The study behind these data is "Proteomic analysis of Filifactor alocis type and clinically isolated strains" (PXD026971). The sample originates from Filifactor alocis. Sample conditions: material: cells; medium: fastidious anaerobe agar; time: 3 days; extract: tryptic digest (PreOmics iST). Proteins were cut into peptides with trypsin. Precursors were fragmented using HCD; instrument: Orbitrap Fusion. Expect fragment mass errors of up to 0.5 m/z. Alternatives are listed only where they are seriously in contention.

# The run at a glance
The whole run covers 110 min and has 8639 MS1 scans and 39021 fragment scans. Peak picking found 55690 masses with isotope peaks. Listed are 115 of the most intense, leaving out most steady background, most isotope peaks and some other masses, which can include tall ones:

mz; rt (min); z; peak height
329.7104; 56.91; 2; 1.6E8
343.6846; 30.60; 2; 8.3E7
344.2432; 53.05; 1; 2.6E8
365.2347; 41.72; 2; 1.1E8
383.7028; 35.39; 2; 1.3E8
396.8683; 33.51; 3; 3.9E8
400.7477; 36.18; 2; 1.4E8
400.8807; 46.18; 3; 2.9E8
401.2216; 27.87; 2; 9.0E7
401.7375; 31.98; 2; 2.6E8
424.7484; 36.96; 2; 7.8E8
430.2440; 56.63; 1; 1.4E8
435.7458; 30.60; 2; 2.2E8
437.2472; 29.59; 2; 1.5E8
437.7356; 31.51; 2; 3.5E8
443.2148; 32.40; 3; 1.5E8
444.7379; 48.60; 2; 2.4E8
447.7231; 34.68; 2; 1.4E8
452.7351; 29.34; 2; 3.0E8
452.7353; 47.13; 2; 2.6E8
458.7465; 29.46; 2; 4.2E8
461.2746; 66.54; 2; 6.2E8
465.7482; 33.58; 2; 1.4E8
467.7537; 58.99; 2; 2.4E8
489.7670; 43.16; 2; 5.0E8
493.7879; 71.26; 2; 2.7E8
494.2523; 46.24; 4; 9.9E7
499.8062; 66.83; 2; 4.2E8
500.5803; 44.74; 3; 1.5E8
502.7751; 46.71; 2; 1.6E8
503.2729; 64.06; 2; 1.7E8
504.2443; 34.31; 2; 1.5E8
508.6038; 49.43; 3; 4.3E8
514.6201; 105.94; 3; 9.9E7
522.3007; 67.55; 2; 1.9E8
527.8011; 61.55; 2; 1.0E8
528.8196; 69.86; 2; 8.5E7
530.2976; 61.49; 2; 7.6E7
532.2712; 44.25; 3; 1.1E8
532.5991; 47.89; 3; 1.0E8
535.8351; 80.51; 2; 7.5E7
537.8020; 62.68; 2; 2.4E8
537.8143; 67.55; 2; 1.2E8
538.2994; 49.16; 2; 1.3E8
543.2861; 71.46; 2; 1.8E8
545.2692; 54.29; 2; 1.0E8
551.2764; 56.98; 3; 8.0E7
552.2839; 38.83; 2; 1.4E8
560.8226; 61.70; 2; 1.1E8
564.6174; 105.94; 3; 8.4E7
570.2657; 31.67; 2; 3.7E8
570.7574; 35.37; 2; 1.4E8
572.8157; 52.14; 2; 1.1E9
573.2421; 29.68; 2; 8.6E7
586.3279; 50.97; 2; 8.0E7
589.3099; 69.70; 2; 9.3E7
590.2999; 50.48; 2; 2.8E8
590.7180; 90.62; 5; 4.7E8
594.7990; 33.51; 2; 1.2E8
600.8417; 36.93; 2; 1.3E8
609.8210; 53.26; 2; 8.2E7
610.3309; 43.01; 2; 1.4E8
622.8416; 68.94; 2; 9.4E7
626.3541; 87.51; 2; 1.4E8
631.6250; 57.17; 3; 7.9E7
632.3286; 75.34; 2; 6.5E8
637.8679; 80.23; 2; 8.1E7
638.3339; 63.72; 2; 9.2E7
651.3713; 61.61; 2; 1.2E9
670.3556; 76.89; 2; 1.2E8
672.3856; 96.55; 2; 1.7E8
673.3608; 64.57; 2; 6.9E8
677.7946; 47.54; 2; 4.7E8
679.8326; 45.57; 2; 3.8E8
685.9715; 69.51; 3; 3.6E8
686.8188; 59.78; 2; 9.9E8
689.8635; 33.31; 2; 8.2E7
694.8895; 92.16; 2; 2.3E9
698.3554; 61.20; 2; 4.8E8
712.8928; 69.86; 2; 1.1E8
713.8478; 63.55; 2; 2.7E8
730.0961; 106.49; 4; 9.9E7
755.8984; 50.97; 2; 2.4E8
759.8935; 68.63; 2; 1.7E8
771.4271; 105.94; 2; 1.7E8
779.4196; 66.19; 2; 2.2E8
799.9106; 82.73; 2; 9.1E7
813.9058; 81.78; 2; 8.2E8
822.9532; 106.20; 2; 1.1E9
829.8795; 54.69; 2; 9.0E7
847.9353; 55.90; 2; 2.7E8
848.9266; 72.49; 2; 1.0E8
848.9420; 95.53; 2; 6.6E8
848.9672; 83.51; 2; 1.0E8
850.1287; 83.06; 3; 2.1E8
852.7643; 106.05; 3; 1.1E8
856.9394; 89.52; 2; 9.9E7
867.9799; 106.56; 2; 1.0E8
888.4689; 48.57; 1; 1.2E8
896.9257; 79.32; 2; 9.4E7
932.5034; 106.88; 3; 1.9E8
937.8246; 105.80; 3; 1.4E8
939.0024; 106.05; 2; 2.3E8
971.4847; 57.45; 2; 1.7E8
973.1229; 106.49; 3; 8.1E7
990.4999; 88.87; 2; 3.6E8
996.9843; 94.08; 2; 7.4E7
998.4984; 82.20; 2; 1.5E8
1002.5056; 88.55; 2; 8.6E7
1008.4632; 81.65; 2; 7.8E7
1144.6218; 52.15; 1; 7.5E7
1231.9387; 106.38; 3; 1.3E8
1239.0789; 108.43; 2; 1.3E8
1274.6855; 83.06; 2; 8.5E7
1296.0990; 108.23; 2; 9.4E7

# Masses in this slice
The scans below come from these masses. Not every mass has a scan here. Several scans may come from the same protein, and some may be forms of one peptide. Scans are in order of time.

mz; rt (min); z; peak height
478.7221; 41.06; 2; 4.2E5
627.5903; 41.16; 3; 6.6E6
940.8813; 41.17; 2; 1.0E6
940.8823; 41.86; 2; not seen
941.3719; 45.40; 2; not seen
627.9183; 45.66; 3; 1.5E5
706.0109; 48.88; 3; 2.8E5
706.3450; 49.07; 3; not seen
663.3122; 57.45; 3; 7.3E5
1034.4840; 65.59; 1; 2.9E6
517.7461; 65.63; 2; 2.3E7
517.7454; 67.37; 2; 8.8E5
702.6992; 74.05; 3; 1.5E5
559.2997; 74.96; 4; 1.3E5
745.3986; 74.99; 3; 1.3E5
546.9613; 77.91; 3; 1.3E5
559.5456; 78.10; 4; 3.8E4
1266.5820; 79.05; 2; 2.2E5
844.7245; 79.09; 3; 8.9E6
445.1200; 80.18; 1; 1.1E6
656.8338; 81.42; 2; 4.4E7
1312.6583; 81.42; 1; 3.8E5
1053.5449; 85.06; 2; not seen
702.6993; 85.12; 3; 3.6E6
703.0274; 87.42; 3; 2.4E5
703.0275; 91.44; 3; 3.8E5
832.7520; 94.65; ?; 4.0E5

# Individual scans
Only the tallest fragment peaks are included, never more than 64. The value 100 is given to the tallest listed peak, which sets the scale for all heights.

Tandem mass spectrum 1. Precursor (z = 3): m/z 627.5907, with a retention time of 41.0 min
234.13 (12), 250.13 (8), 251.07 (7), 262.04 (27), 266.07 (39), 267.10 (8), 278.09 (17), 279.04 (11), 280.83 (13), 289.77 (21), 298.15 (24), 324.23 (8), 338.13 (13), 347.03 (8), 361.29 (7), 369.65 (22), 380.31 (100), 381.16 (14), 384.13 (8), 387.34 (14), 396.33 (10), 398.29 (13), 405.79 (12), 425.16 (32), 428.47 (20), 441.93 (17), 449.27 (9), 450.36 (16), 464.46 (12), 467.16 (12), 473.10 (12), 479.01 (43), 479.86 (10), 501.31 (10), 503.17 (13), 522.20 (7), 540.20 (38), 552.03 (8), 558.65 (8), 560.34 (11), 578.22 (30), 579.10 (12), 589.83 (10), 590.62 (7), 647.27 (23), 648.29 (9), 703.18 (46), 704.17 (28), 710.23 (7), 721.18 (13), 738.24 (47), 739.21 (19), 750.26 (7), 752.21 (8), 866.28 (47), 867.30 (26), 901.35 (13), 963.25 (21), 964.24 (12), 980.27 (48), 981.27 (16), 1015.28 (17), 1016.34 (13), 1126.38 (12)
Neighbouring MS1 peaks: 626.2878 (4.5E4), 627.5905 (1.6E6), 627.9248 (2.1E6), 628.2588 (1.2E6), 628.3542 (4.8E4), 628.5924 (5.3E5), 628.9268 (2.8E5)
Likeliest peptide: GAHPSQC(+57.02)YNYYDYDK (99%)
Protein: Glutaconate CoA-transferase subunit A (gctA, D6GTN1)
Annotation:
- 262.04: y2
- 425.16: y3
- 540.20: y4
- 703.18: y5
- 866.28: y6
- 980.27: y7
- 266.07: b3
- 578.22: b6
- 289.77: b6++
- 738.24: b7
- 369.65: b7++
- 901.35: b8
- 1015.28: b9
- 589.83: b10++
- 522.20: y4-H2O
- 1126.38: y8-NH3
- 710.23: a7
- 579.10: b6 isotope
- 739.21: b7 isotope
- 867.30: y6 isotope
- 981.27: y7 isotope
- 1016.34: b9 isotope

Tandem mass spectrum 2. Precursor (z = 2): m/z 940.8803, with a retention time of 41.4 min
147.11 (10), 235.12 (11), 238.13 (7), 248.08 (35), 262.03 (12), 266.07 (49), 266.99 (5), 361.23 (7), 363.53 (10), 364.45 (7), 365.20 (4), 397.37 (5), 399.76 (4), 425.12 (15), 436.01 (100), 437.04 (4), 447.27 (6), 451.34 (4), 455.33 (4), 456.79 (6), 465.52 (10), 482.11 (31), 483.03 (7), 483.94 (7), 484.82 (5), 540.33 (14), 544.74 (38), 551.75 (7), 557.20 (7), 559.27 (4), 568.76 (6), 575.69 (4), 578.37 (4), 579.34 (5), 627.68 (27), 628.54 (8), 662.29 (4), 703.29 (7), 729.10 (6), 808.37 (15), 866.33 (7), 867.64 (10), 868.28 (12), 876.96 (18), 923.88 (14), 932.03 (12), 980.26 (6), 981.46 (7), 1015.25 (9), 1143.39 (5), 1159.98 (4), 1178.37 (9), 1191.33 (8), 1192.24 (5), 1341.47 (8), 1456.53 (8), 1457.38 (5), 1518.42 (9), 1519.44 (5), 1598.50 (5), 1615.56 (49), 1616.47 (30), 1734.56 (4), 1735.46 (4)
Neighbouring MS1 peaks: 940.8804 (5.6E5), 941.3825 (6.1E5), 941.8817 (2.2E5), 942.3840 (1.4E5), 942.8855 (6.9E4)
The same neutral mass as scan 1, at another charge and at about the same time. Shared peaks include scan 1's b6, b9, y2, y3, y4, y5, y6 and y7.
Likeliest peptide: GAHPSQC(+57.02)YNYYDYDK (99%)
Protein: Glutaconate CoA-transferase subunit A (gctA, D6GTN1)
Annotation:
- 147.11: y1
- 262.03: y2
- 425.12: y3
- 540.33: y4
- 703.29: y5
- 866.33: y6
- 980.26: y7
- 1143.39: y8
- 1518.42: y11
- 1615.56: y12
- 808.37: y12++
- 876.96: y13++
- 266.07: b3
- 578.37: b6
- 1015.25: b9
- 1178.37: b10
- 1341.47: b11
- 1456.53: b12
- 1734.56: b14
- 482.11: y7-H2O++
- 1598.50: y12-NH3
- 248.08: b3-H2O
- 238.13: a3
- 867.64: b14++ or y13-H2O++
- 932.03: parent-H2O++
- 1457.38: b12 isotope
- 1519.44: y11 isotope
- 1616.47: y12 isotope
- 1735.46: b14 isotope

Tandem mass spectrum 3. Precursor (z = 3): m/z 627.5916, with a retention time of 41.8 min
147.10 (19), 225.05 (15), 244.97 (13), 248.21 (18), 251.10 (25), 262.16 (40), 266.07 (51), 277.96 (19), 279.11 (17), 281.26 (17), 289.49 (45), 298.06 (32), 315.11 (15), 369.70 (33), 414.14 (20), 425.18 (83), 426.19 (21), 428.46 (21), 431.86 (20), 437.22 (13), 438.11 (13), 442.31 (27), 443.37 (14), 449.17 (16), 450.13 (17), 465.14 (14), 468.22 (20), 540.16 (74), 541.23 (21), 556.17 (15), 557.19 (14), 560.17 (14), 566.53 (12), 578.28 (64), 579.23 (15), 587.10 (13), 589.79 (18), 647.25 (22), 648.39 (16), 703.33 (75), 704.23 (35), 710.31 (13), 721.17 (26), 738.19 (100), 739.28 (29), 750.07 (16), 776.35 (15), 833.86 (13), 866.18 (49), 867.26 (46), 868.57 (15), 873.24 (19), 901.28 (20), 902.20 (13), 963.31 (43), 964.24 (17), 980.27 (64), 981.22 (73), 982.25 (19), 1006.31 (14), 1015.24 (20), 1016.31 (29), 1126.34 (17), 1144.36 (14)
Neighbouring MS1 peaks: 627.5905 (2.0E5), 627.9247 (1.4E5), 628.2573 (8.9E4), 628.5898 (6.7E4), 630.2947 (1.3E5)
Same precursor as scan 1. The peaks in common include scan 1's b9, b10++, y2, y3, y4, y5, y6 and y7.
Likeliest peptide: GAHPSQC(+57.02)YNYYDYDK (99%)
Protein: Glutaconate CoA-transferase subunit A (gctA, D6GTN1)
Annotation:
- 147.10: y1
- 262.16: y2
- 425.18: y3
- 540.16: y4
- 703.33: y5
- 866.18: y6
- 980.27: y7
- 266.07: b3
- 450.13: b5
- 578.28: b6
- 289.49: b6++
- 738.19: b7
- 369.70: b7++
- 901.28: b8
- 1015.24: b9
- 589.79: b10++
- 244.97: y2-NH3
- 560.17: b6-H2O
- 442.31: b8-H2O++
- 426.19: y3 isotope
- 541.23: y4 isotope
- 579.23: b6 isotope
- 704.23: y5 isotope
- 739.28: b7 isotope
- 902.20: b8 isotope

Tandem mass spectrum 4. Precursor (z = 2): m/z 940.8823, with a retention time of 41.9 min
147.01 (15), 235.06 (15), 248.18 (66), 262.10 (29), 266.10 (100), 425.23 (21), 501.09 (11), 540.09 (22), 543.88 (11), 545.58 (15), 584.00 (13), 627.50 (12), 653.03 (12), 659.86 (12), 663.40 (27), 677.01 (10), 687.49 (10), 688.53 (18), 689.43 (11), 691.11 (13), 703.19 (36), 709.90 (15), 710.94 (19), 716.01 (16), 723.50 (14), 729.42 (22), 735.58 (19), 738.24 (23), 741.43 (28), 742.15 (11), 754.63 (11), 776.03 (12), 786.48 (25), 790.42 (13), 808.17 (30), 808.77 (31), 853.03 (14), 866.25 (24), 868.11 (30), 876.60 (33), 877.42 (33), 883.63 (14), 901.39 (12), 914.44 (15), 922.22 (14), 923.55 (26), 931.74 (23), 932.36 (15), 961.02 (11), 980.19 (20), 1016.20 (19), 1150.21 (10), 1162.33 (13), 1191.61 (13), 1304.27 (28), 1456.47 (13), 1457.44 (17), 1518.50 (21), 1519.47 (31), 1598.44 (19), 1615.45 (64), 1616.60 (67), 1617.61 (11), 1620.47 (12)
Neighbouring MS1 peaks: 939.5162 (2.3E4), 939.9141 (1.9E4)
Same neutral mass as scan 1, at another charge. Recurring here: that scan's b7, b8, y2, y3, y4, y5, y6 and y7.
Likeliest peptide: GAHPSQC(+57.02)YNYYDYDK (99%)
Protein: Glutaconate CoA-transferase subunit A (gctA, D6GTN1)
Annotation:
- 147.01: y1
- 262.10: y2
- 425.23: y3
- 540.09: y4
- 703.19: y5
- 866.25: y6
- 980.19: y7
- 1518.50: y11
- 1615.45: y12
- 808.77: y12++
- 876.60: y13++
- 266.10: b3
- 738.24: b7
- 901.39: b8
- 1456.47: b12
- 1598.44: y12-NH3
- 248.18: b3-H2O
- 931.74: parent-H2O++
- 1616.60: y12 isotope

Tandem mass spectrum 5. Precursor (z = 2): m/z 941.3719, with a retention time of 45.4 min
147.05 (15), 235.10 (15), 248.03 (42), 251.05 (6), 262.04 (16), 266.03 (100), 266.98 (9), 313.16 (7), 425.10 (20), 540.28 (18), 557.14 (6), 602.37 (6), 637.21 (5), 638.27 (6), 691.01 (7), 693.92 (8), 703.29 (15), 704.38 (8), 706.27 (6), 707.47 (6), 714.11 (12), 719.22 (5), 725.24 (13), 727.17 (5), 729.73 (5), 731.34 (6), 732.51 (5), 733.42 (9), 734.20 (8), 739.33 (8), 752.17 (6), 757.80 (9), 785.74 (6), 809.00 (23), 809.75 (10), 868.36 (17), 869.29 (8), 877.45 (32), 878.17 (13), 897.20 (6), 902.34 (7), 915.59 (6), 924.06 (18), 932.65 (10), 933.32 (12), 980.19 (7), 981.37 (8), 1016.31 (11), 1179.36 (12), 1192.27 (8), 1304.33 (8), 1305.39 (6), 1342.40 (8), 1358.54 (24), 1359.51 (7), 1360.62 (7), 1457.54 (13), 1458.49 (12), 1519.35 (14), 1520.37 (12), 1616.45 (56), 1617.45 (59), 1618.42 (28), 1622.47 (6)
Relative to scan 3, the neutral mass is about 0.98 Da heavier. The peaks in common include that scan's b3, y1, y2, y3, y4, y5 and y7.
Likeliest peptide: GAHPSQ(+0.98)C(+57.02)YNYYDYDK (80%); or GAHPSQC(+57.02)YN(+0.98)YYDYDK (15%)
These differ only in where the modification sits.
Protein: Glutaconate CoA-transferase subunit A (gctA, D6GTN1)
Annotation under the best match:
- 147.05: y1
- 262.04: y2
- 425.10: y3
- 540.28: y4
- 703.29: y5
- 980.19: y7
- 1519.35: y11
- 1616.45: y12
- 809.00: y12++
- 877.45: y13++
- 266.03: b3
- 739.33: b7
- 902.34: b8
- 1016.31: b9
- 1179.36: b10
- 1342.40: b11
- 1457.54: b12
- 248.03: b3-H2O
- 868.36: b14++ or y13-H2O++
- 933.32: parent-NH3++
- 704.38: y5 isotope
- 1458.49: b12 isotope
- 1520.37: y11 isotope
- 1617.45: y12 isotope

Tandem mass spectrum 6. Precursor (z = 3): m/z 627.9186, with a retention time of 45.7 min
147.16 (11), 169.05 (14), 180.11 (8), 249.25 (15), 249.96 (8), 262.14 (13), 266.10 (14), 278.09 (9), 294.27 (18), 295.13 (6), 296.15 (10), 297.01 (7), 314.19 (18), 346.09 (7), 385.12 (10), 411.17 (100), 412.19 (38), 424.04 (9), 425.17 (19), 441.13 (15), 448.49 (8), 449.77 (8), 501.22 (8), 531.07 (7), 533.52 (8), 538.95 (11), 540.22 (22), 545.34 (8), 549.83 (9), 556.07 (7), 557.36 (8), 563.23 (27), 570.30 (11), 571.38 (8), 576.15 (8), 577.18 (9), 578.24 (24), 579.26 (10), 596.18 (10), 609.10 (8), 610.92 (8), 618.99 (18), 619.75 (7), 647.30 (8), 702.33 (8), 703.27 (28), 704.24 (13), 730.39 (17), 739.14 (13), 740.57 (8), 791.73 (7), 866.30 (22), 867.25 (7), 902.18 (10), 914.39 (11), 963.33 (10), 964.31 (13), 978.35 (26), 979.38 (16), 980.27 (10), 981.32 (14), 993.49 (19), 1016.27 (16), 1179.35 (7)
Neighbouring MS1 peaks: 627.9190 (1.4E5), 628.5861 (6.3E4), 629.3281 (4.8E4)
Against scan 3, the neutral mass is about 0.98 Da heavier. Recurring here: scan 3's b3, y1, y2, y3, y4, y5 and y6.
Likeliest peptide: GAHPSQ(+0.98)C(+57.02)YNYYDYDK (65%); or GAHPSQC(+57.02)YN(+0.98)YYDYDK (30%)
These differ only in where the modification sits.
Protein: Glutaconate CoA-transferase subunit A (gctA, D6GTN1)
Annotation under the best match:
- 147.16: y1
- 262.14: y2
- 425.17: y3
- 540.22: y4
- 703.27: y5
- 866.30: y6
- 609.10: y14+++
- 266.10: b3
- 739.14: b7
- 902.18: b8
- 1016.27: b9
- 1179.35: b10
- 963.33: y7-NH3
- 563.23: y8-H2O++
- 346.09: b4-NH3
- 704.24: y5 isotope
- 867.25: y6 isotope

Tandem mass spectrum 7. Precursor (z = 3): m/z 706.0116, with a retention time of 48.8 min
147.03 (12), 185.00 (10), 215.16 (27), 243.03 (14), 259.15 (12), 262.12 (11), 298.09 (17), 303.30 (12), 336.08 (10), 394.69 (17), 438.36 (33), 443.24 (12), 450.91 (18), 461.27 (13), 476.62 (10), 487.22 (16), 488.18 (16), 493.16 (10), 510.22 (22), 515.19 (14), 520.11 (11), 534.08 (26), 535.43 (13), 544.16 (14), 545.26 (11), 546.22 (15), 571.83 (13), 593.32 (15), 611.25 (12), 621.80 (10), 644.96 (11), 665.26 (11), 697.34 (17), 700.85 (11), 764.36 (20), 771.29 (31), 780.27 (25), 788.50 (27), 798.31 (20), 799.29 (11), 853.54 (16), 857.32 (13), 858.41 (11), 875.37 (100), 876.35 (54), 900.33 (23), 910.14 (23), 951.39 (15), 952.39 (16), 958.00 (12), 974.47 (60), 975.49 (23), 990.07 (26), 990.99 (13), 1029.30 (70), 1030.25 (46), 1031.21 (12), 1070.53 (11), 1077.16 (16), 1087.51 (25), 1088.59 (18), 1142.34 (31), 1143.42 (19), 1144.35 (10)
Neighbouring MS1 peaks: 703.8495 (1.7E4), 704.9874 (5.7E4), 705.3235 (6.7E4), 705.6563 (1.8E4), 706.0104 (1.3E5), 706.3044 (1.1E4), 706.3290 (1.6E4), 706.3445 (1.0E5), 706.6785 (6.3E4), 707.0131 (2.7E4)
Likeliest peptide: HC(+57.02)IVTC(+57.02)EELVSNEEIRK (99%)
Protein: Glutaconate CoA-transferase subunit A (gctA, D6GTN1)
Annotation:
- 147.03: y1
- 303.30: y2
- 545.26: y4
- 788.50: y6
- 394.69: y6++
- 875.37: y7
- 438.36: y7++
- 974.47: y8
- 488.18: y8++
- 1087.51: y9
- 544.16: y9++
- 853.54: y14++
- 910.14: y15++
- 990.07: y16++
- 298.09: b2
- 510.22: b4
- 611.25: b5
- 771.29: b6
- 900.33: b7
- 450.91: b7++
- 1029.30: b8
- 515.19: b8++
- 1142.34: b9
- 571.83: b9++
- 1070.53: y9-NH3
- 876.35: y7 isotope
- 975.49: y8 isotope
- 1030.25: b8 isotope
- 1088.59: y9 isotope
- 1143.42: b9 isotope

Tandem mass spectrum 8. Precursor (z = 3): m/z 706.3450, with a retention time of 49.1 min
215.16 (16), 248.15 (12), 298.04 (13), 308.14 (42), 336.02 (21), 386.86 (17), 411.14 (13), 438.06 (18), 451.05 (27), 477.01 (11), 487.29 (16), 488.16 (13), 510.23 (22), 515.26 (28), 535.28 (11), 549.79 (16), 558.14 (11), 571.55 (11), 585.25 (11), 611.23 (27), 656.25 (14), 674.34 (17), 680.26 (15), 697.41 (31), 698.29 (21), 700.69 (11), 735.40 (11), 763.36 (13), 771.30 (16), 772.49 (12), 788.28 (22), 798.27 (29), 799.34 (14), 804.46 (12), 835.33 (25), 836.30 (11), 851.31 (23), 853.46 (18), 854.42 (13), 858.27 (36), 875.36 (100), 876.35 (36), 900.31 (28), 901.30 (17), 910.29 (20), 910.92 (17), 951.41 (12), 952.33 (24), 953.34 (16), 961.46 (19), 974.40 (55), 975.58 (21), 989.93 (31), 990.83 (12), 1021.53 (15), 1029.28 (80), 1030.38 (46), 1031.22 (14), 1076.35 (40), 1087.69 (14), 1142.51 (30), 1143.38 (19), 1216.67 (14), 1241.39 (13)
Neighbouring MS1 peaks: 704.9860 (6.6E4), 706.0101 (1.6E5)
Likeliest peptide: HC(+57.02)IVTC(+57.02)EELVSNEEIRK via the M+1 peak (99%)
Protein: Glutaconate CoA-transferase subunit A (gctA, D6GTN1)
Annotation:
- 674.34: y5
- 788.28: y6
- 875.36: y7
- 974.40: y8
- 1087.69: y9
- 1216.67: y10
- 853.46: y14++
- 910.29: y15++
- 989.93: y16++
- 298.04: b2
- 411.14: b3
- 510.23: b4
- 611.23: b5
- 771.30: b6
- 900.31: b7
- 1029.28: b8
- 515.26: b8++
- 1142.51: b9
- 571.55: b9++
- 1241.39: b10
- 851.31: b14++
- 876.35: y7 isotope
- 901.30: b7 isotope
- 975.58: y8 isotope
- 1030.38: b8 isotope
- 1143.38: b9 isotope

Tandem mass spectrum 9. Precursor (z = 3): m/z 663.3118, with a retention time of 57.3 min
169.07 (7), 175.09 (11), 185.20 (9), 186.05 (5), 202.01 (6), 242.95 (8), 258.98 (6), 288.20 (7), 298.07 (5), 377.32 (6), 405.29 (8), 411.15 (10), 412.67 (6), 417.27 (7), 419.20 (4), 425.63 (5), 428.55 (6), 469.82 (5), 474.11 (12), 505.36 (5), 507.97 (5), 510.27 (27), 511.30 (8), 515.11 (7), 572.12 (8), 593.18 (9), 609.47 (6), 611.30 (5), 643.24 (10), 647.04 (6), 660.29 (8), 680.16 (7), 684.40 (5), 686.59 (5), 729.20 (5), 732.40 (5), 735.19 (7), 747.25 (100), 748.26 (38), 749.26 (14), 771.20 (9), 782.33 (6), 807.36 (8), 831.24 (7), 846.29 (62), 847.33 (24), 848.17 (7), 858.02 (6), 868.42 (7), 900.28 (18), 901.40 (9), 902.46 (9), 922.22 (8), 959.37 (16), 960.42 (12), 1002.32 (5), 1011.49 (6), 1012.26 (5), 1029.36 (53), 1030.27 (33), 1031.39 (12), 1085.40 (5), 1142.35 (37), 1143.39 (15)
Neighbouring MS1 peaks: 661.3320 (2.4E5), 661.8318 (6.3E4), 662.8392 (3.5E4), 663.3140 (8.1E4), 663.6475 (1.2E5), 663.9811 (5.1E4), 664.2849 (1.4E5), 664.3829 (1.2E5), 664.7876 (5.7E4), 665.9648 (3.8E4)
Against scan 7, this peptide measures about 128.10 Da lighter. Shared peaks include scan 7's b2, b4, b5, b6, b7, b8, b8++ and b9. Moved by the same mass: scan 7's y2 to 175.09 (y1 here), y4 to 417.27 (y3 here), y6 to 660.29 (y5 here), y7 to 747.25 (y6 here), y8 to 846.29 (y7 here).
Likeliest peptide: HC(+57.02)IVTC(+57.02)EELVSNEEIR (99%)
Protein: Glutaconate CoA-transferase subunit A (gctA, D6GTN1)
Annotation:
- 175.09: y1
- 288.20: y2
- 417.27: y3
- 660.29: y5
- 747.25: y6
- 846.29: y7
- 959.37: y8
- 298.07: b2
- 411.15: b3
- 510.27: b4
- 611.30: b5
- 771.20: b6
- 900.28: b7
- 1029.36: b8
- 515.11: b8++
- 1142.35: b9
- 643.24: y5-NH3
- 729.20: y6-H2O
- 593.18: b5-H2O
- 511.30: b4 isotope
- 748.26: y6 isotope
- 847.33: y7 isotope
- 901.40: b7 isotope
- 960.42: y8 isotope
- 1030.27: b8 isotope
- 1143.39: b9 isotope

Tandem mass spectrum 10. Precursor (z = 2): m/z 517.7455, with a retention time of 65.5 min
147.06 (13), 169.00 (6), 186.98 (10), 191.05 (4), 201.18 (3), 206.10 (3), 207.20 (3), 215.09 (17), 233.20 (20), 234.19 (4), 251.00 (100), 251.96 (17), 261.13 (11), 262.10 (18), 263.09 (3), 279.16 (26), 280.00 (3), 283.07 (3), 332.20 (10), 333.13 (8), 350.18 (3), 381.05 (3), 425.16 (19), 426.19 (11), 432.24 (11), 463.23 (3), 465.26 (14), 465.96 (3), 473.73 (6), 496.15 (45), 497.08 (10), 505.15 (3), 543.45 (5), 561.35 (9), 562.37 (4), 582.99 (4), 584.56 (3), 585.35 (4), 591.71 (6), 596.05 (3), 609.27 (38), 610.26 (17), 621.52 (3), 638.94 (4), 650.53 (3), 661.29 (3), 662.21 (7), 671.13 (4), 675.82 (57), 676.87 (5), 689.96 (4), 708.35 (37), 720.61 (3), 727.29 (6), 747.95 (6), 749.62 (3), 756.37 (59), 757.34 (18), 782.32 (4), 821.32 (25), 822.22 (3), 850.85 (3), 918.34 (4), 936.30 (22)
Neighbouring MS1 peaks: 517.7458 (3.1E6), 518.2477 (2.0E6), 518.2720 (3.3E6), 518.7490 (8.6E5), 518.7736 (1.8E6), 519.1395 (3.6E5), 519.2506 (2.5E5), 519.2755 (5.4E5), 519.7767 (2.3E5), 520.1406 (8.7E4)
Likeliest peptide: DYFIAYDK (99%)
Protein: Glutaconate CoA-transferase subunit A (gctA, D6GTN1)
Annotation:
- 147.06: y1
- 262.10: y2
- 425.16: y3
- 496.15: y4
- 609.27: y5
- 756.37: y6
- 279.16: b2
- 610.26: b5
- 261.13: b2-H2O
- 251.00: a2
- 497.08: y4 isotope
- 757.34: y6 isotope

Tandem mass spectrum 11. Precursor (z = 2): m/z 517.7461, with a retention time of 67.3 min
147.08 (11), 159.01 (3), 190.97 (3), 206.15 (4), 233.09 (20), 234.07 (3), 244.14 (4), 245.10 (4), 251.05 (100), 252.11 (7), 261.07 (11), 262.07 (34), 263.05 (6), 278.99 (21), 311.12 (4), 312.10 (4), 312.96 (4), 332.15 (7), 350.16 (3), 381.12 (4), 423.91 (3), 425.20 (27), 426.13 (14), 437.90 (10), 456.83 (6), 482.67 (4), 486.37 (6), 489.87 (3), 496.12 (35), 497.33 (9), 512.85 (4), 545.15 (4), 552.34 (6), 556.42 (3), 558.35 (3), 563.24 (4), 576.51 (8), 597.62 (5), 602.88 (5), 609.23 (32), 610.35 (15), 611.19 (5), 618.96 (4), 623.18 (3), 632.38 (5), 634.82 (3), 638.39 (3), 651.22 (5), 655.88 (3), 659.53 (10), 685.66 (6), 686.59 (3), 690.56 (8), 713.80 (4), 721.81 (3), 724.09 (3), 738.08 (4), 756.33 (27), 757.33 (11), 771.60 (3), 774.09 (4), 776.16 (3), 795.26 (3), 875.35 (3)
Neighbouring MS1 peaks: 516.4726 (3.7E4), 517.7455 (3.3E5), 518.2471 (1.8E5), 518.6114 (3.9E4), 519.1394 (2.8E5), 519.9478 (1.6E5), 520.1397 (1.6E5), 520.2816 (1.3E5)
Same precursor as scan 10, but 2 min later. Recurring here: that scan's b2, y1, y2, y3, y4, y5 and y6.
Likeliest peptide: DYFIAYDK (99%)
Protein: Glutaconate CoA-transferase subunit A (gctA, D6GTN1)
Annotation:
- 147.08: y1
- 262.07: y2
- 425.20: y3
- 496.12: y4
- 609.23: y5
- 756.33: y6
- 278.99: b2
- 426.13: b3
- 244.14: y2-H2O
- 261.07: b2-H2O
- 251.05: a2
- 610.35: y5 isotope
- 757.33: y6 isotope

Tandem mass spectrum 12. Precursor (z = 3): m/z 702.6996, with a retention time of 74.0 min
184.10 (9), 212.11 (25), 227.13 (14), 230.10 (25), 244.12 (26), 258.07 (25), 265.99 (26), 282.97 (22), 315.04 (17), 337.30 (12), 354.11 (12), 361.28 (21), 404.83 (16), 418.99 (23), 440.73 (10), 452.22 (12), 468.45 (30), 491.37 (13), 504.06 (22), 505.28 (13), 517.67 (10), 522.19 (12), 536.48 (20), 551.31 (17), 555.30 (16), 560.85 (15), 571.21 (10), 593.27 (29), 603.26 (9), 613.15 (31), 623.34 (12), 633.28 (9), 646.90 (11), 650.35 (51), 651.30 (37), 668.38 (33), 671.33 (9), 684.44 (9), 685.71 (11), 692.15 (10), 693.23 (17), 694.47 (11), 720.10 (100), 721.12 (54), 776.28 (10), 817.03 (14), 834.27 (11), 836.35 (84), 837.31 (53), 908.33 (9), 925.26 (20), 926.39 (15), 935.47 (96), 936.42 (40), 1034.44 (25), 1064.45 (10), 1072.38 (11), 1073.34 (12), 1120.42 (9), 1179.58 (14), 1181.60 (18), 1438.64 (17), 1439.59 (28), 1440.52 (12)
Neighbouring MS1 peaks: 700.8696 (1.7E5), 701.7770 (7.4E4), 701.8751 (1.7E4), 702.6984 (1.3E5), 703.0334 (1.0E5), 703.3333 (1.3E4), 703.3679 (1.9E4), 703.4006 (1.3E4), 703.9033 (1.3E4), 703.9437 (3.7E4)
Likeliest peptide: NPAANSIPC(+57.02)FVVDAVVHAPK (99%)
Protein: Glutaconate CoA-transferase subunit A (gctA, D6GTN1)
Annotation:
- 244.12: y2
- 315.04: y3
- 452.22: y4
- 551.31: y5
- 650.35: y6
- 361.28: y7++
- 836.35: y8
- 935.47: y9
- 1034.44: y10
- 517.67: y10++
- 1181.60: y11
- 671.33: y12++
- 1438.64: y13
- 720.10: y13++
- 776.28: y14++
- 212.11: b2
- 282.97: b3
- 354.11: b4
- 555.30: b6
- 668.38: b7
- 925.26: b9
- 1072.38: b10
- 693.23: b13++
- 633.28: y6-NH3
- 265.99: b3-NH3
- 908.33: b9-NH3
- 684.44: b13-H2O++
- 184.10: a2
- 227.13: y2-NH3 or y4++
- 837.31: y8 isotope
- 926.39: b9 isotope
- 936.42: y9 isotope

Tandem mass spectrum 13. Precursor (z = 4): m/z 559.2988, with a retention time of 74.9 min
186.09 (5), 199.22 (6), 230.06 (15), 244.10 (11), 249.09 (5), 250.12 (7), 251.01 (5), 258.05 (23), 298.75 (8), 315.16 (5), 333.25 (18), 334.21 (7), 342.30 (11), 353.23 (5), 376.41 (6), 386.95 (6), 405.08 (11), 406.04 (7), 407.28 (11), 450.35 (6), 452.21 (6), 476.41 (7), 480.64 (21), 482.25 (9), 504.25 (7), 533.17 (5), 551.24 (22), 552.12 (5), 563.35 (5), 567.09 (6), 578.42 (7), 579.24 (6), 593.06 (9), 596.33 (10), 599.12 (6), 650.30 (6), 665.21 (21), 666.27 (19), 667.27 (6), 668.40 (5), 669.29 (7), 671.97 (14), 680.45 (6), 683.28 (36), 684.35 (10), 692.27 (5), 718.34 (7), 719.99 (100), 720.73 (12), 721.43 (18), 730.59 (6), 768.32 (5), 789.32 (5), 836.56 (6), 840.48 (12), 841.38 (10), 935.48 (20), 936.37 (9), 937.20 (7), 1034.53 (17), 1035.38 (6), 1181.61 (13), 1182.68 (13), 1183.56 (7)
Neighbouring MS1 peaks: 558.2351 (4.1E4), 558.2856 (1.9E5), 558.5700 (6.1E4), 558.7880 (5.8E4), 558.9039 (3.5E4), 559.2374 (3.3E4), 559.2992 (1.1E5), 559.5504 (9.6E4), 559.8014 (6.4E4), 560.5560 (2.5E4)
Relative to scan 12, this peptide measures about 128.09 Da heavier. The peaks in common include scan 12's y2, y3, y4, y5, y9, y10, y11 and y13++. Shifted by that mass: scan 12's b4 to 482.25 (b5 here), b6 to 683.28 (b7 here).
Likeliest peptide: KNPAANSIPC(+57.02)FVVDAVVHAPK (99%)
Protein: Glutaconate CoA-transferase subunit A (gctA, D6GTN1)
Annotation:
- 244.10: y2
- 315.16: y3
- 452.21: y4
- 551.24: y5
- 721.43: y7
- 935.48: y9
- 1034.53: y10
- 1181.61: y11
- 719.99: y13++
- 482.25: b5
- 596.33: b6
- 298.75: b6++
- 683.28: b7
- 342.30: b7++
- 665.21: b7-H2O
- 552.12: y5 isotope
- 684.35: b7 isotope
- 936.37: y9 isotope
- 1035.38: y10 isotope

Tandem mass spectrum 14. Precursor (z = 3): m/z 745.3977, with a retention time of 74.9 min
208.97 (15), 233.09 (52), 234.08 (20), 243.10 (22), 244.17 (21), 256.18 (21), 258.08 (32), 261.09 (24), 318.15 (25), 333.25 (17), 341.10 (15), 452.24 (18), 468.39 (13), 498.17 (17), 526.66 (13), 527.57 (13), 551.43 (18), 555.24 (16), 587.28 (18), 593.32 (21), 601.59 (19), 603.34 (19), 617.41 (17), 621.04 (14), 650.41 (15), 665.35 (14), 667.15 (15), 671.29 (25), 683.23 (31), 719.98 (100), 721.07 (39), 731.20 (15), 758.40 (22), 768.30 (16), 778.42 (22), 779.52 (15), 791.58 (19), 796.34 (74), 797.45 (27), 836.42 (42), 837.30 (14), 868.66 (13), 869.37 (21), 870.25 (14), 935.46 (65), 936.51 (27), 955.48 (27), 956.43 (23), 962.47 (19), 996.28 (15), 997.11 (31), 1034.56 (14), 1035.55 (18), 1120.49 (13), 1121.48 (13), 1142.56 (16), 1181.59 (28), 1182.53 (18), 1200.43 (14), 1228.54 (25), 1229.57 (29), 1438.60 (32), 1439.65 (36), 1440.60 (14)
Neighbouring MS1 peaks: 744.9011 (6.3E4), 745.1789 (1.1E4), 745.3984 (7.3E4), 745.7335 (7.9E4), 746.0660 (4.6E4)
The same neutral mass as scan 13, in a different charge state and at about the same time. The peaks in common include scan 13's b7, y4, y9, y10, y11 and y13++.
Likeliest peptide: KNPAANSIPC(+57.02)FVVDAVVHAPK (99%)
Protein: Glutaconate CoA-transferase subunit A (gctA, D6GTN1)
Annotation:
- 452.24: y4
- 836.42: y8
- 935.46: y9
- 468.39: y9++
- 1034.56: y10
- 1181.59: y11
- 671.29: y12++
- 1438.60: y13
- 719.98: y13++
- 243.10: b2
- 683.23: b7
- 796.34: b8
- 1200.43: b11
- 778.42: b8-H2O
- 650.41: y6 or b12++
- 996.28: b19++ or y19++
- 797.45: b8 isotope
- 837.30: y8 isotope
- 936.51: y9 isotope
- 1439.65: y13 isotope

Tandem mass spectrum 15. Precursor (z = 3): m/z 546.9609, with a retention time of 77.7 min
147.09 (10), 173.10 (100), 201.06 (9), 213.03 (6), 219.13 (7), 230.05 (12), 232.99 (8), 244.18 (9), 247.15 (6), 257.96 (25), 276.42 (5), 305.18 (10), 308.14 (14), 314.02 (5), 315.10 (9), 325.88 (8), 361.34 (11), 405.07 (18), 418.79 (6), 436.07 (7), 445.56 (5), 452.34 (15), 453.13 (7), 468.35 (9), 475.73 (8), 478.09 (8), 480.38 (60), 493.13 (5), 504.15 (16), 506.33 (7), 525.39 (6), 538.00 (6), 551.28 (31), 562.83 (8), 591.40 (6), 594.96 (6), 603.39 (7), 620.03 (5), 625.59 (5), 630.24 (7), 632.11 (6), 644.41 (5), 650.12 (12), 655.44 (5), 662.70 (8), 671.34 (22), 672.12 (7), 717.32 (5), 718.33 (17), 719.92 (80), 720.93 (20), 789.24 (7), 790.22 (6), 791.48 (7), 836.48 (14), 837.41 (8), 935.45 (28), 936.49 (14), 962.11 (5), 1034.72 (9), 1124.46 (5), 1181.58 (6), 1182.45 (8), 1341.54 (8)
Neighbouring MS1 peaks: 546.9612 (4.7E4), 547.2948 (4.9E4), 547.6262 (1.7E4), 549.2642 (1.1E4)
Against scan 12, the neutral mass is about 467.22 Da lighter. Shared peaks include scan 12's y6, y7++, y8, y9, y10, y11, y12++ and y13++. Shifted by that mass: that scan's b7 to 201.06 (b2 here).
Likeliest peptide: SIPC(+57.02)FVVDAVVHAPK (99%)
Protein: Glutaconate CoA-transferase subunit A (gctA, D6GTN1)
Annotation:
- 147.09: y1
- 244.18: y2
- 315.10: y3
- 452.34: y4
- 551.28: y5
- 650.12: y6
- 325.88: y6++
- 361.34: y7++
- 836.48: y8
- 418.79: y8++
- 935.45: y9
- 468.35: y9++
- 1034.72: y10
- 1181.58: y11
- 591.40: y11++
- 1341.54: y12
- 671.34: y12++
- 719.92: y13++
- 480.38: y13+++
- 201.06: b2
- 173.10: a2
- 662.70: b12++ or y12-H2O++
- 837.41: y8 isotope
- 936.49: y9 isotope

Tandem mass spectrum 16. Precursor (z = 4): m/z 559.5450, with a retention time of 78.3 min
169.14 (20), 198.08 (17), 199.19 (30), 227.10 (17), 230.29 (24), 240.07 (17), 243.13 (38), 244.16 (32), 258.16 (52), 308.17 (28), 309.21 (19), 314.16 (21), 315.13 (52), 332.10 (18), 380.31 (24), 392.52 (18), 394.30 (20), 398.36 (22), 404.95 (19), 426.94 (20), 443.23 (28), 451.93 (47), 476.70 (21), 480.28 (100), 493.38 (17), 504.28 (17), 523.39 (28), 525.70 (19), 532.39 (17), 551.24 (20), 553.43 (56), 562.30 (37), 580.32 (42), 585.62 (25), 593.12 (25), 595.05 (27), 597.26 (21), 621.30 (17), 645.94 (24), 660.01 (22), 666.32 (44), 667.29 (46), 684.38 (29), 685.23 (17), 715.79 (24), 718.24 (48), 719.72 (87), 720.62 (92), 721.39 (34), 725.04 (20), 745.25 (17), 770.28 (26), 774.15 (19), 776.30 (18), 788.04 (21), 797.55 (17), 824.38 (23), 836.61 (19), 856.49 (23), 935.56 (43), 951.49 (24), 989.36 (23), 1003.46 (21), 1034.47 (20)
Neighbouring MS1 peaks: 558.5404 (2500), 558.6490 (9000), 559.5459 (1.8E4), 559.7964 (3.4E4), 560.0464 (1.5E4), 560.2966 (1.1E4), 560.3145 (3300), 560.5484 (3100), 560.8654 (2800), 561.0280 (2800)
Likeliest peptide: KN(+0.98)PAANSIPC(+57.02)FVVDAVVHAPK (45%); or KNPAAN(+0.98)SIPC(+57.02)FVVDAVVHAPK (45%)
Protein: Glutaconate CoA-transferase subunit A (gctA, D6GTN1)
Annotation under the best match:
- 315.13: y3
- 551.24: y5
- 721.39: y7
- 935.56: y9
- 719.72: y13++
- 480.28: y13+++
- 776.30: y14++
- 597.26: b6
- 684.38: b7
- 797.55: b8
- 580.32: b6-NH3
- 666.32: b7-H2O
- 667.29: b7-NH3
- 227.10: b2-NH3 or y2-NH3
- 244.16: y2 or b2
- 685.23: b7 isotope

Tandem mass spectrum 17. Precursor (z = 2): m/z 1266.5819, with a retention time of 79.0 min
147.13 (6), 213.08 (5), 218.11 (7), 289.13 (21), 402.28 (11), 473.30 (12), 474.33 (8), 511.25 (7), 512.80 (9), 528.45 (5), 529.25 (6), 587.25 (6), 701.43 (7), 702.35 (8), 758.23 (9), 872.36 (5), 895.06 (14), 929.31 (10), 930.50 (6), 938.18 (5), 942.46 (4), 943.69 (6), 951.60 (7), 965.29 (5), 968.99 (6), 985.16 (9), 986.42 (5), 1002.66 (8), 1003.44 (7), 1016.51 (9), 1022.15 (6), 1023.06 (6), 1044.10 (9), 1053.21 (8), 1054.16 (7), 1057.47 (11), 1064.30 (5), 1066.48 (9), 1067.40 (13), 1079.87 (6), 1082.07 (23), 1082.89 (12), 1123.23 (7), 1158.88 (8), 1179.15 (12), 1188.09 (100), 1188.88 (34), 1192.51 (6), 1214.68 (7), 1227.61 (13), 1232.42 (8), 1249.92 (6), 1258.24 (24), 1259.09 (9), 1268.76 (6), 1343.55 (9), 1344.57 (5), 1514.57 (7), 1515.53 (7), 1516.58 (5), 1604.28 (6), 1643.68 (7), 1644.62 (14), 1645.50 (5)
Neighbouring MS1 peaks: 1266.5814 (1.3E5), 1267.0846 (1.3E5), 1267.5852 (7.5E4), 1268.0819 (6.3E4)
Likeliest peptide: ASPDGTC(+57.02)SIEGDEFHDIDIAIAAK (99%)
Protein: Glutaconate CoA-transferase subunit A (gctA, D6GTN1)
Annotation:
- 147.13: y1
- 218.11: y2
- 289.13: y3
- 402.28: y4
- 473.30: y5
- 701.43: y7
- 929.31: y9
- 1066.48: y10
- 1514.57: y14
- 1643.68: y15
- 1002.66: y18++
- 1053.21: y19++
- 529.25: b6
- 1044.10: y19-H2O++
- 511.25: b6-H2O
- 758.23: b8-H2O
- 1057.47: b11-H2O
- 930.50: y9 isotope
- 1515.53: y14 isotope

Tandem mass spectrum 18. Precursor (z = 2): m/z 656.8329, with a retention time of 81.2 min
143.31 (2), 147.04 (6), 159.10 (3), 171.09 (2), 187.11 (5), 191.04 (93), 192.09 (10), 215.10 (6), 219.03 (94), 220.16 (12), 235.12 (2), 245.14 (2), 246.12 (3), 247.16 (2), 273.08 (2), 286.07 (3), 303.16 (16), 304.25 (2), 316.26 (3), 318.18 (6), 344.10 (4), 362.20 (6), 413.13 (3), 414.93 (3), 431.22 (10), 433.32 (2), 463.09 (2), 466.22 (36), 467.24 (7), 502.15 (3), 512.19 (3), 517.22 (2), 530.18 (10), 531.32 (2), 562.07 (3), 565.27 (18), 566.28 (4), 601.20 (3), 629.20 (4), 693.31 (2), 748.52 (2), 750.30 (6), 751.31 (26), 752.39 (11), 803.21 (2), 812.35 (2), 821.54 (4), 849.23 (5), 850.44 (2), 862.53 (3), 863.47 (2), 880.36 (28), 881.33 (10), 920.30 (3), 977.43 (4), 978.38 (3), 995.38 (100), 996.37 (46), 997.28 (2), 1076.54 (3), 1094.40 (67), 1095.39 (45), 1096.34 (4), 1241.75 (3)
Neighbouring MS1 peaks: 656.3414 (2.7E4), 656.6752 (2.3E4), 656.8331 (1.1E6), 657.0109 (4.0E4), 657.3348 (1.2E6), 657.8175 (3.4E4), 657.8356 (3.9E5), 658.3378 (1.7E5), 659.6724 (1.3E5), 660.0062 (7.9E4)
Likeliest peptide: AFVDEWVYGVK (99%)
Protein: Glutaconate CoA-transferase subunit A (gctA, D6GTN1)
Annotation:
- 147.04: y1
- 246.12: y2
- 303.16: y3
- 466.22: y4
- 565.27: y5
- 751.31: y6
- 880.36: y7
- 995.38: y8
- 1094.40: y9
- 219.03: b2
- 318.18: b3
- 562.07: b5
- 286.07: y3-NH3
- 977.43: y8-H2O
- 1076.54: y9-H2O
- 191.04: a2
- 159.10: Imm-W
- 467.24: y4 isotope
- 566.28: y5 isotope
- 752.39: y6 isotope
- 881.33: y7 isotope
- 996.37: y8 isotope
- 1095.39: y9 isotope

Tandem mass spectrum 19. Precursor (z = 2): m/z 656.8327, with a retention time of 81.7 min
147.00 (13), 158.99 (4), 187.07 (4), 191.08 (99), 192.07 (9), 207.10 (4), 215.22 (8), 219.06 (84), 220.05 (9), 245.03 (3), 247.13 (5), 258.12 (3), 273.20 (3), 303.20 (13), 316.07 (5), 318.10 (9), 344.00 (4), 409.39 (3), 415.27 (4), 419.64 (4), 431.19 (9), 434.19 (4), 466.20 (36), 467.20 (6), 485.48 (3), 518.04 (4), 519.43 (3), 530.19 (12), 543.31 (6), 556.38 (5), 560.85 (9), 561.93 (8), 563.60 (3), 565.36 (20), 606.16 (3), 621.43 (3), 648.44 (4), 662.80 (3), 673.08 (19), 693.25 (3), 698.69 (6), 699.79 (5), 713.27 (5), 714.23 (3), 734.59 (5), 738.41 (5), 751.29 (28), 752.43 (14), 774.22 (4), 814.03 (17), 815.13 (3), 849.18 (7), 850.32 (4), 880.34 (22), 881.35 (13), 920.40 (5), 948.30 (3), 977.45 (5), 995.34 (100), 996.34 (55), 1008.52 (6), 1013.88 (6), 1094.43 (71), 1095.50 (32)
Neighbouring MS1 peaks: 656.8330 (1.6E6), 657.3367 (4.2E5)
The same precursor as scan 18 and at about the same time. Recurring here: scan 18's y1, y3, y4, y5, y6, y7, y8 and y9.
Likeliest peptide: AFVDEWVYGVK (99%)
Protein: Glutaconate CoA-transferase subunit A (gctA, D6GTN1)
Annotation:
- 147.00: y1
- 303.20: y3
- 466.20: y4
- 565.36: y5
- 751.29: y6
- 880.34: y7
- 995.34: y8
- 1094.43: y9
- 219.06: b2
- 318.10: b3
- 977.45: y8-H2O
- 191.08: a2
- 158.99: Imm-W
- 467.20: y4 isotope
- 752.43: y6 isotope
- 881.35: y7 isotope
- 996.34: y8 isotope
- 1095.50: y9 isotope

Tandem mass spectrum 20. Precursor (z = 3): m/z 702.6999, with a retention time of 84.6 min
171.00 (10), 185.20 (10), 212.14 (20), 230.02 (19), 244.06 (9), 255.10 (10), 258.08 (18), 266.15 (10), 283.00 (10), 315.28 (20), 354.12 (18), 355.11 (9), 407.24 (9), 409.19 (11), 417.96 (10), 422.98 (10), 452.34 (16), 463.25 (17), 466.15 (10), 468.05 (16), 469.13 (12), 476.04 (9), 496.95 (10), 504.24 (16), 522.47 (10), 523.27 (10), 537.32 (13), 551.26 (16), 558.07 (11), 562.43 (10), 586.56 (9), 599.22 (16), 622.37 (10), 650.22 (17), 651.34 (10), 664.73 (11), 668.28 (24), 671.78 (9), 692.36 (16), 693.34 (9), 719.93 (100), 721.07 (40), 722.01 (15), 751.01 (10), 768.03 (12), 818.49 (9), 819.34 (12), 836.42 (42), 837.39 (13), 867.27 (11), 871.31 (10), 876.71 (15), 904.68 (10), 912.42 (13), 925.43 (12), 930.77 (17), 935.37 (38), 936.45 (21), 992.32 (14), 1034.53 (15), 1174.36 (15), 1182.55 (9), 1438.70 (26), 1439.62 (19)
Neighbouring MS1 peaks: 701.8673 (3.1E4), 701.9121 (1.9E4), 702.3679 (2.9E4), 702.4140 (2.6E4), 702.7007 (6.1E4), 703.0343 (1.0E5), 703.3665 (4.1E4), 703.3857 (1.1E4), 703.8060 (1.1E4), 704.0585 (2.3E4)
Same precursor as scan 12, but 11 min later. Recurring here: that scan's y4, y5, y8, y9, y10, y12++, y13 and y13++.
Likeliest peptide: NPAANSIPC(+57.02)FVVDAVVHAPK (99%)
Protein: Glutaconate CoA-transferase subunit A (gctA, D6GTN1)
Annotation:
- 244.06: y2
- 315.28: y3
- 452.34: y4
- 551.26: y5
- 836.42: y8
- 935.37: y9
- 1034.53: y10
- 671.78: y12++
- 1438.70: y13
- 719.93: y13++
- 912.42: y17++
- 212.14: b2
- 283.00: b3
- 354.12: b4
- 468.05: b5
- 668.28: b7
- 925.43: b9
- 586.56: b11++
- 818.49: y8-H2O
- 266.15: b3-NH3
- 255.10: a3
- 650.22: y6 or b7-H2O
- 837.39: y8 isotope
- 936.45: y9 isotope
- 1439.62: y13 isotope

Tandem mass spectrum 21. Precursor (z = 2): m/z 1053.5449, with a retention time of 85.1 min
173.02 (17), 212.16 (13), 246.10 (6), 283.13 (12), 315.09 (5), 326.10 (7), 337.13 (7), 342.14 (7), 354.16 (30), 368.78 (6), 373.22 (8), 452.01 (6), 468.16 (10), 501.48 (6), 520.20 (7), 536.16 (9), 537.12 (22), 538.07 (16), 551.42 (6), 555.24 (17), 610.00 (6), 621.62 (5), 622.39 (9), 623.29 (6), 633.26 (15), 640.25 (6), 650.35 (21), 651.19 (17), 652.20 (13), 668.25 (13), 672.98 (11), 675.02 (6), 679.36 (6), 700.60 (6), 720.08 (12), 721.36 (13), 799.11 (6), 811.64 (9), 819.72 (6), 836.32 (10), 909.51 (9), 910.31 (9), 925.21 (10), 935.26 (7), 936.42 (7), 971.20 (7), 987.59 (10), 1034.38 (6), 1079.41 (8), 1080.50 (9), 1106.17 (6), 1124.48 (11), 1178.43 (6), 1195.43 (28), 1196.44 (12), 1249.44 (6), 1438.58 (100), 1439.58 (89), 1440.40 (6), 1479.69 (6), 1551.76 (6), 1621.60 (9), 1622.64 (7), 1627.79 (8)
Same neutral mass as scan 12, at another charge, but 11 min later. Shared peaks include scan 12's b4, b6, b7, y3, y5, y6, y8 and y13++.
Likeliest peptide: NPAANSIPC(+57.02)FVVDAVVHAPK (99%)
Protein: Glutaconate CoA-transferase subunit A (gctA, D6GTN1)
Annotation:
- 315.09: y3
- 551.42: y5
- 650.35: y6
- 721.36: y7
- 836.32: y8
- 720.08: y13++
- 1551.76: y14
- 212.16: b2
- 283.13: b3
- 354.16: b4
- 468.16: b5
- 555.24: b6
- 668.25: b7
- 633.26: y6-NH3
- 987.59: y19-H2O++
- 337.13: b4-NH3
- 537.12: b6-H2O
- 326.10: a4
- 640.25: a7
- 1438.58: y13 or b14-H2O

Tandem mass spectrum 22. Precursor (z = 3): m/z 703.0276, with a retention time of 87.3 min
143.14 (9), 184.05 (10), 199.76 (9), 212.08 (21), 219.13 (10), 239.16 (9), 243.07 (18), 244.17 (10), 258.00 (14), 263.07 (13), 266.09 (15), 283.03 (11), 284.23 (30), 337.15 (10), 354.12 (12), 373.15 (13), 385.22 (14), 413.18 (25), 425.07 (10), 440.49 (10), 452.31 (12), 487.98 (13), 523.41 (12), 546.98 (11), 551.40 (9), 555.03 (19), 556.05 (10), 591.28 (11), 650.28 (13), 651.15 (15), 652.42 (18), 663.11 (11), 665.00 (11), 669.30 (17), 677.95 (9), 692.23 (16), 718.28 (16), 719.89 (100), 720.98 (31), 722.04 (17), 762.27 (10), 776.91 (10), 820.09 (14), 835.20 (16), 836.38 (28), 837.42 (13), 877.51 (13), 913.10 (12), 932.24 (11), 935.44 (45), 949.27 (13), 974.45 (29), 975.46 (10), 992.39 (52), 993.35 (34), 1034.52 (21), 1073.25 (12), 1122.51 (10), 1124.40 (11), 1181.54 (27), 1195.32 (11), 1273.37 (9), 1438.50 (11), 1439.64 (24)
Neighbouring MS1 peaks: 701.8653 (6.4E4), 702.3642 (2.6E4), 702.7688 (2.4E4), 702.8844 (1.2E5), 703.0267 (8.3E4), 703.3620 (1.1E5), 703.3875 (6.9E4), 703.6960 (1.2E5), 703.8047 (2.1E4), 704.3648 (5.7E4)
Against scan 20, this peptide measures about 0.98 Da heavier. The peaks in common include that scan's b3, b4, y4, y5, y8, y9, y10 and y13++.
Likeliest peptide: NPAAN(+0.98)SIPC(+57.02)FVVDAVVHAPK (95%)
Protein: Glutaconate CoA-transferase subunit A (gctA, D6GTN1)
Annotation:
- 452.31: y4
- 551.40: y5
- 650.28: y6
- 836.38: y8
- 935.44: y9
- 1034.52: y10
- 1181.54: y11
- 591.28: y11++
- 719.89: y13++
- 776.91: y14++
- 820.09: y15++
- 877.51: y16++
- 913.10: y17++
- 212.08: b2
- 283.03: b3
- 354.12: b4
- 669.30: b7
- 1073.25: b10
- 932.24: b18++
- 651.15: b7-H2O
- 184.05: a2
- 837.42: y8 isotope

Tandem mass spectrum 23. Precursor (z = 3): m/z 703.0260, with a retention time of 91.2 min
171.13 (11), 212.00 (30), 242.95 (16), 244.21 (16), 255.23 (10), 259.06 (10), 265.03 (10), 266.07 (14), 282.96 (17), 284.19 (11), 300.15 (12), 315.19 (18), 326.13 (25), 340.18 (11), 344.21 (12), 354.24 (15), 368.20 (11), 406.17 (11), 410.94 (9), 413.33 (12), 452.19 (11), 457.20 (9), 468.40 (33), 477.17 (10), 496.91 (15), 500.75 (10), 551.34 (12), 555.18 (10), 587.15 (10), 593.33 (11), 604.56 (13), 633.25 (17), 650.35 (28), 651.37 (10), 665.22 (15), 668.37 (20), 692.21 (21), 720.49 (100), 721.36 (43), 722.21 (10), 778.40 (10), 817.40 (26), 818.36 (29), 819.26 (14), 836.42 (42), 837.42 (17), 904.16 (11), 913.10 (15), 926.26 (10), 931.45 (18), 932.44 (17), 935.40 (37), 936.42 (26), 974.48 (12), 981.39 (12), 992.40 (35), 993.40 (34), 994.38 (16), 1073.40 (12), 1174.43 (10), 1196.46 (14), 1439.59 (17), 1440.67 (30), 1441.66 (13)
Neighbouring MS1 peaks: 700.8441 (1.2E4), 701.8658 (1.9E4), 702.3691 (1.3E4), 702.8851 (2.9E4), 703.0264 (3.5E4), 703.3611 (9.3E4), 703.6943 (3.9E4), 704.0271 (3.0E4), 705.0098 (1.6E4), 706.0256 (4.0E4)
Likeliest peptide: none found

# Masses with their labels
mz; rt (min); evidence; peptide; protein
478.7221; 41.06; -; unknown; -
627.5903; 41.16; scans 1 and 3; GAHPSQC(+57.02)YNYYDYDK; gctA
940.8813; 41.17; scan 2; GAHPSQC(+57.02)YNYYDYDK; gctA
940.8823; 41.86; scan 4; GAHPSQC(+57.02)YNYYDYDK; gctA
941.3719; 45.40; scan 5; GAHPSQ(+0.98)C(+57.02)YNYYDYDK (site uncertain); gctA
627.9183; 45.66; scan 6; GAHPSQ(+0.98)C(+57.02)YNYYDYDK (site uncertain); gctA
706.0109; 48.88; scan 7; HC(+57.02)IVTC(+57.02)EELVSNEEIRK; gctA
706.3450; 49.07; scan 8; HC(+57.02)IVTC(+57.02)EELVSNEEIRK via the M+1 peak; gctA
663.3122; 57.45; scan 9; HC(+57.02)IVTC(+57.02)EELVSNEEIR; gctA
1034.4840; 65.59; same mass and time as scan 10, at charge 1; DYFIAYDK; gctA
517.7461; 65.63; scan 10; DYFIAYDK; gctA
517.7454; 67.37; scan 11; DYFIAYDK; gctA
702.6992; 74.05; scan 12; NPAANSIPC(+57.02)FVVDAVVHAPK; gctA
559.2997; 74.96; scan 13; KNPAANSIPC(+57.02)FVVDAVVHAPK; gctA
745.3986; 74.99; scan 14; KNPAANSIPC(+57.02)FVVDAVVHAPK; gctA
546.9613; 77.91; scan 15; SIPC(+57.02)FVVDAVVHAPK; gctA
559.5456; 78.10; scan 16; KN(+0.98)PAANSIPC(+57.02)FVVDAVVHAPK (uncertain); gctA
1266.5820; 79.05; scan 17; ASPDGTC(+57.02)SIEGDEFHDIDIAIAAK; gctA
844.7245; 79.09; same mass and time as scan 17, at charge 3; ASPDGTC(+57.02)SIEGDEFHDIDIAIAAK; gctA
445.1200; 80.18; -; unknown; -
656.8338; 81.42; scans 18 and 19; AFVDEWVYGVK; gctA
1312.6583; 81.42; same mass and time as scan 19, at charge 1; AFVDEWVYGVK; gctA
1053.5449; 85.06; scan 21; NPAANSIPC(+57.02)FVVDAVVHAPK; gctA
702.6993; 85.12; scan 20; NPAANSIPC(+57.02)FVVDAVVHAPK; gctA
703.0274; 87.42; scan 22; NPAAN(+0.98)SIPC(+57.02)FVVDAVVHAPK; gctA
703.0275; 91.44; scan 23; unknown; -
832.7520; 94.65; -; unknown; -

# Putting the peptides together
- Scans 1, 2, 3, 4, 5, 6, 7, 8, 9, 10, 11, 12, 13, 14, 15, 16, 17, 18, 19, 20, 21 and 22: 9 peptides of Glutaconate CoA-transferase subunit A (gctA, D6GTN1). These scans cover residues 183-266 and 276-286 of its 317 residues.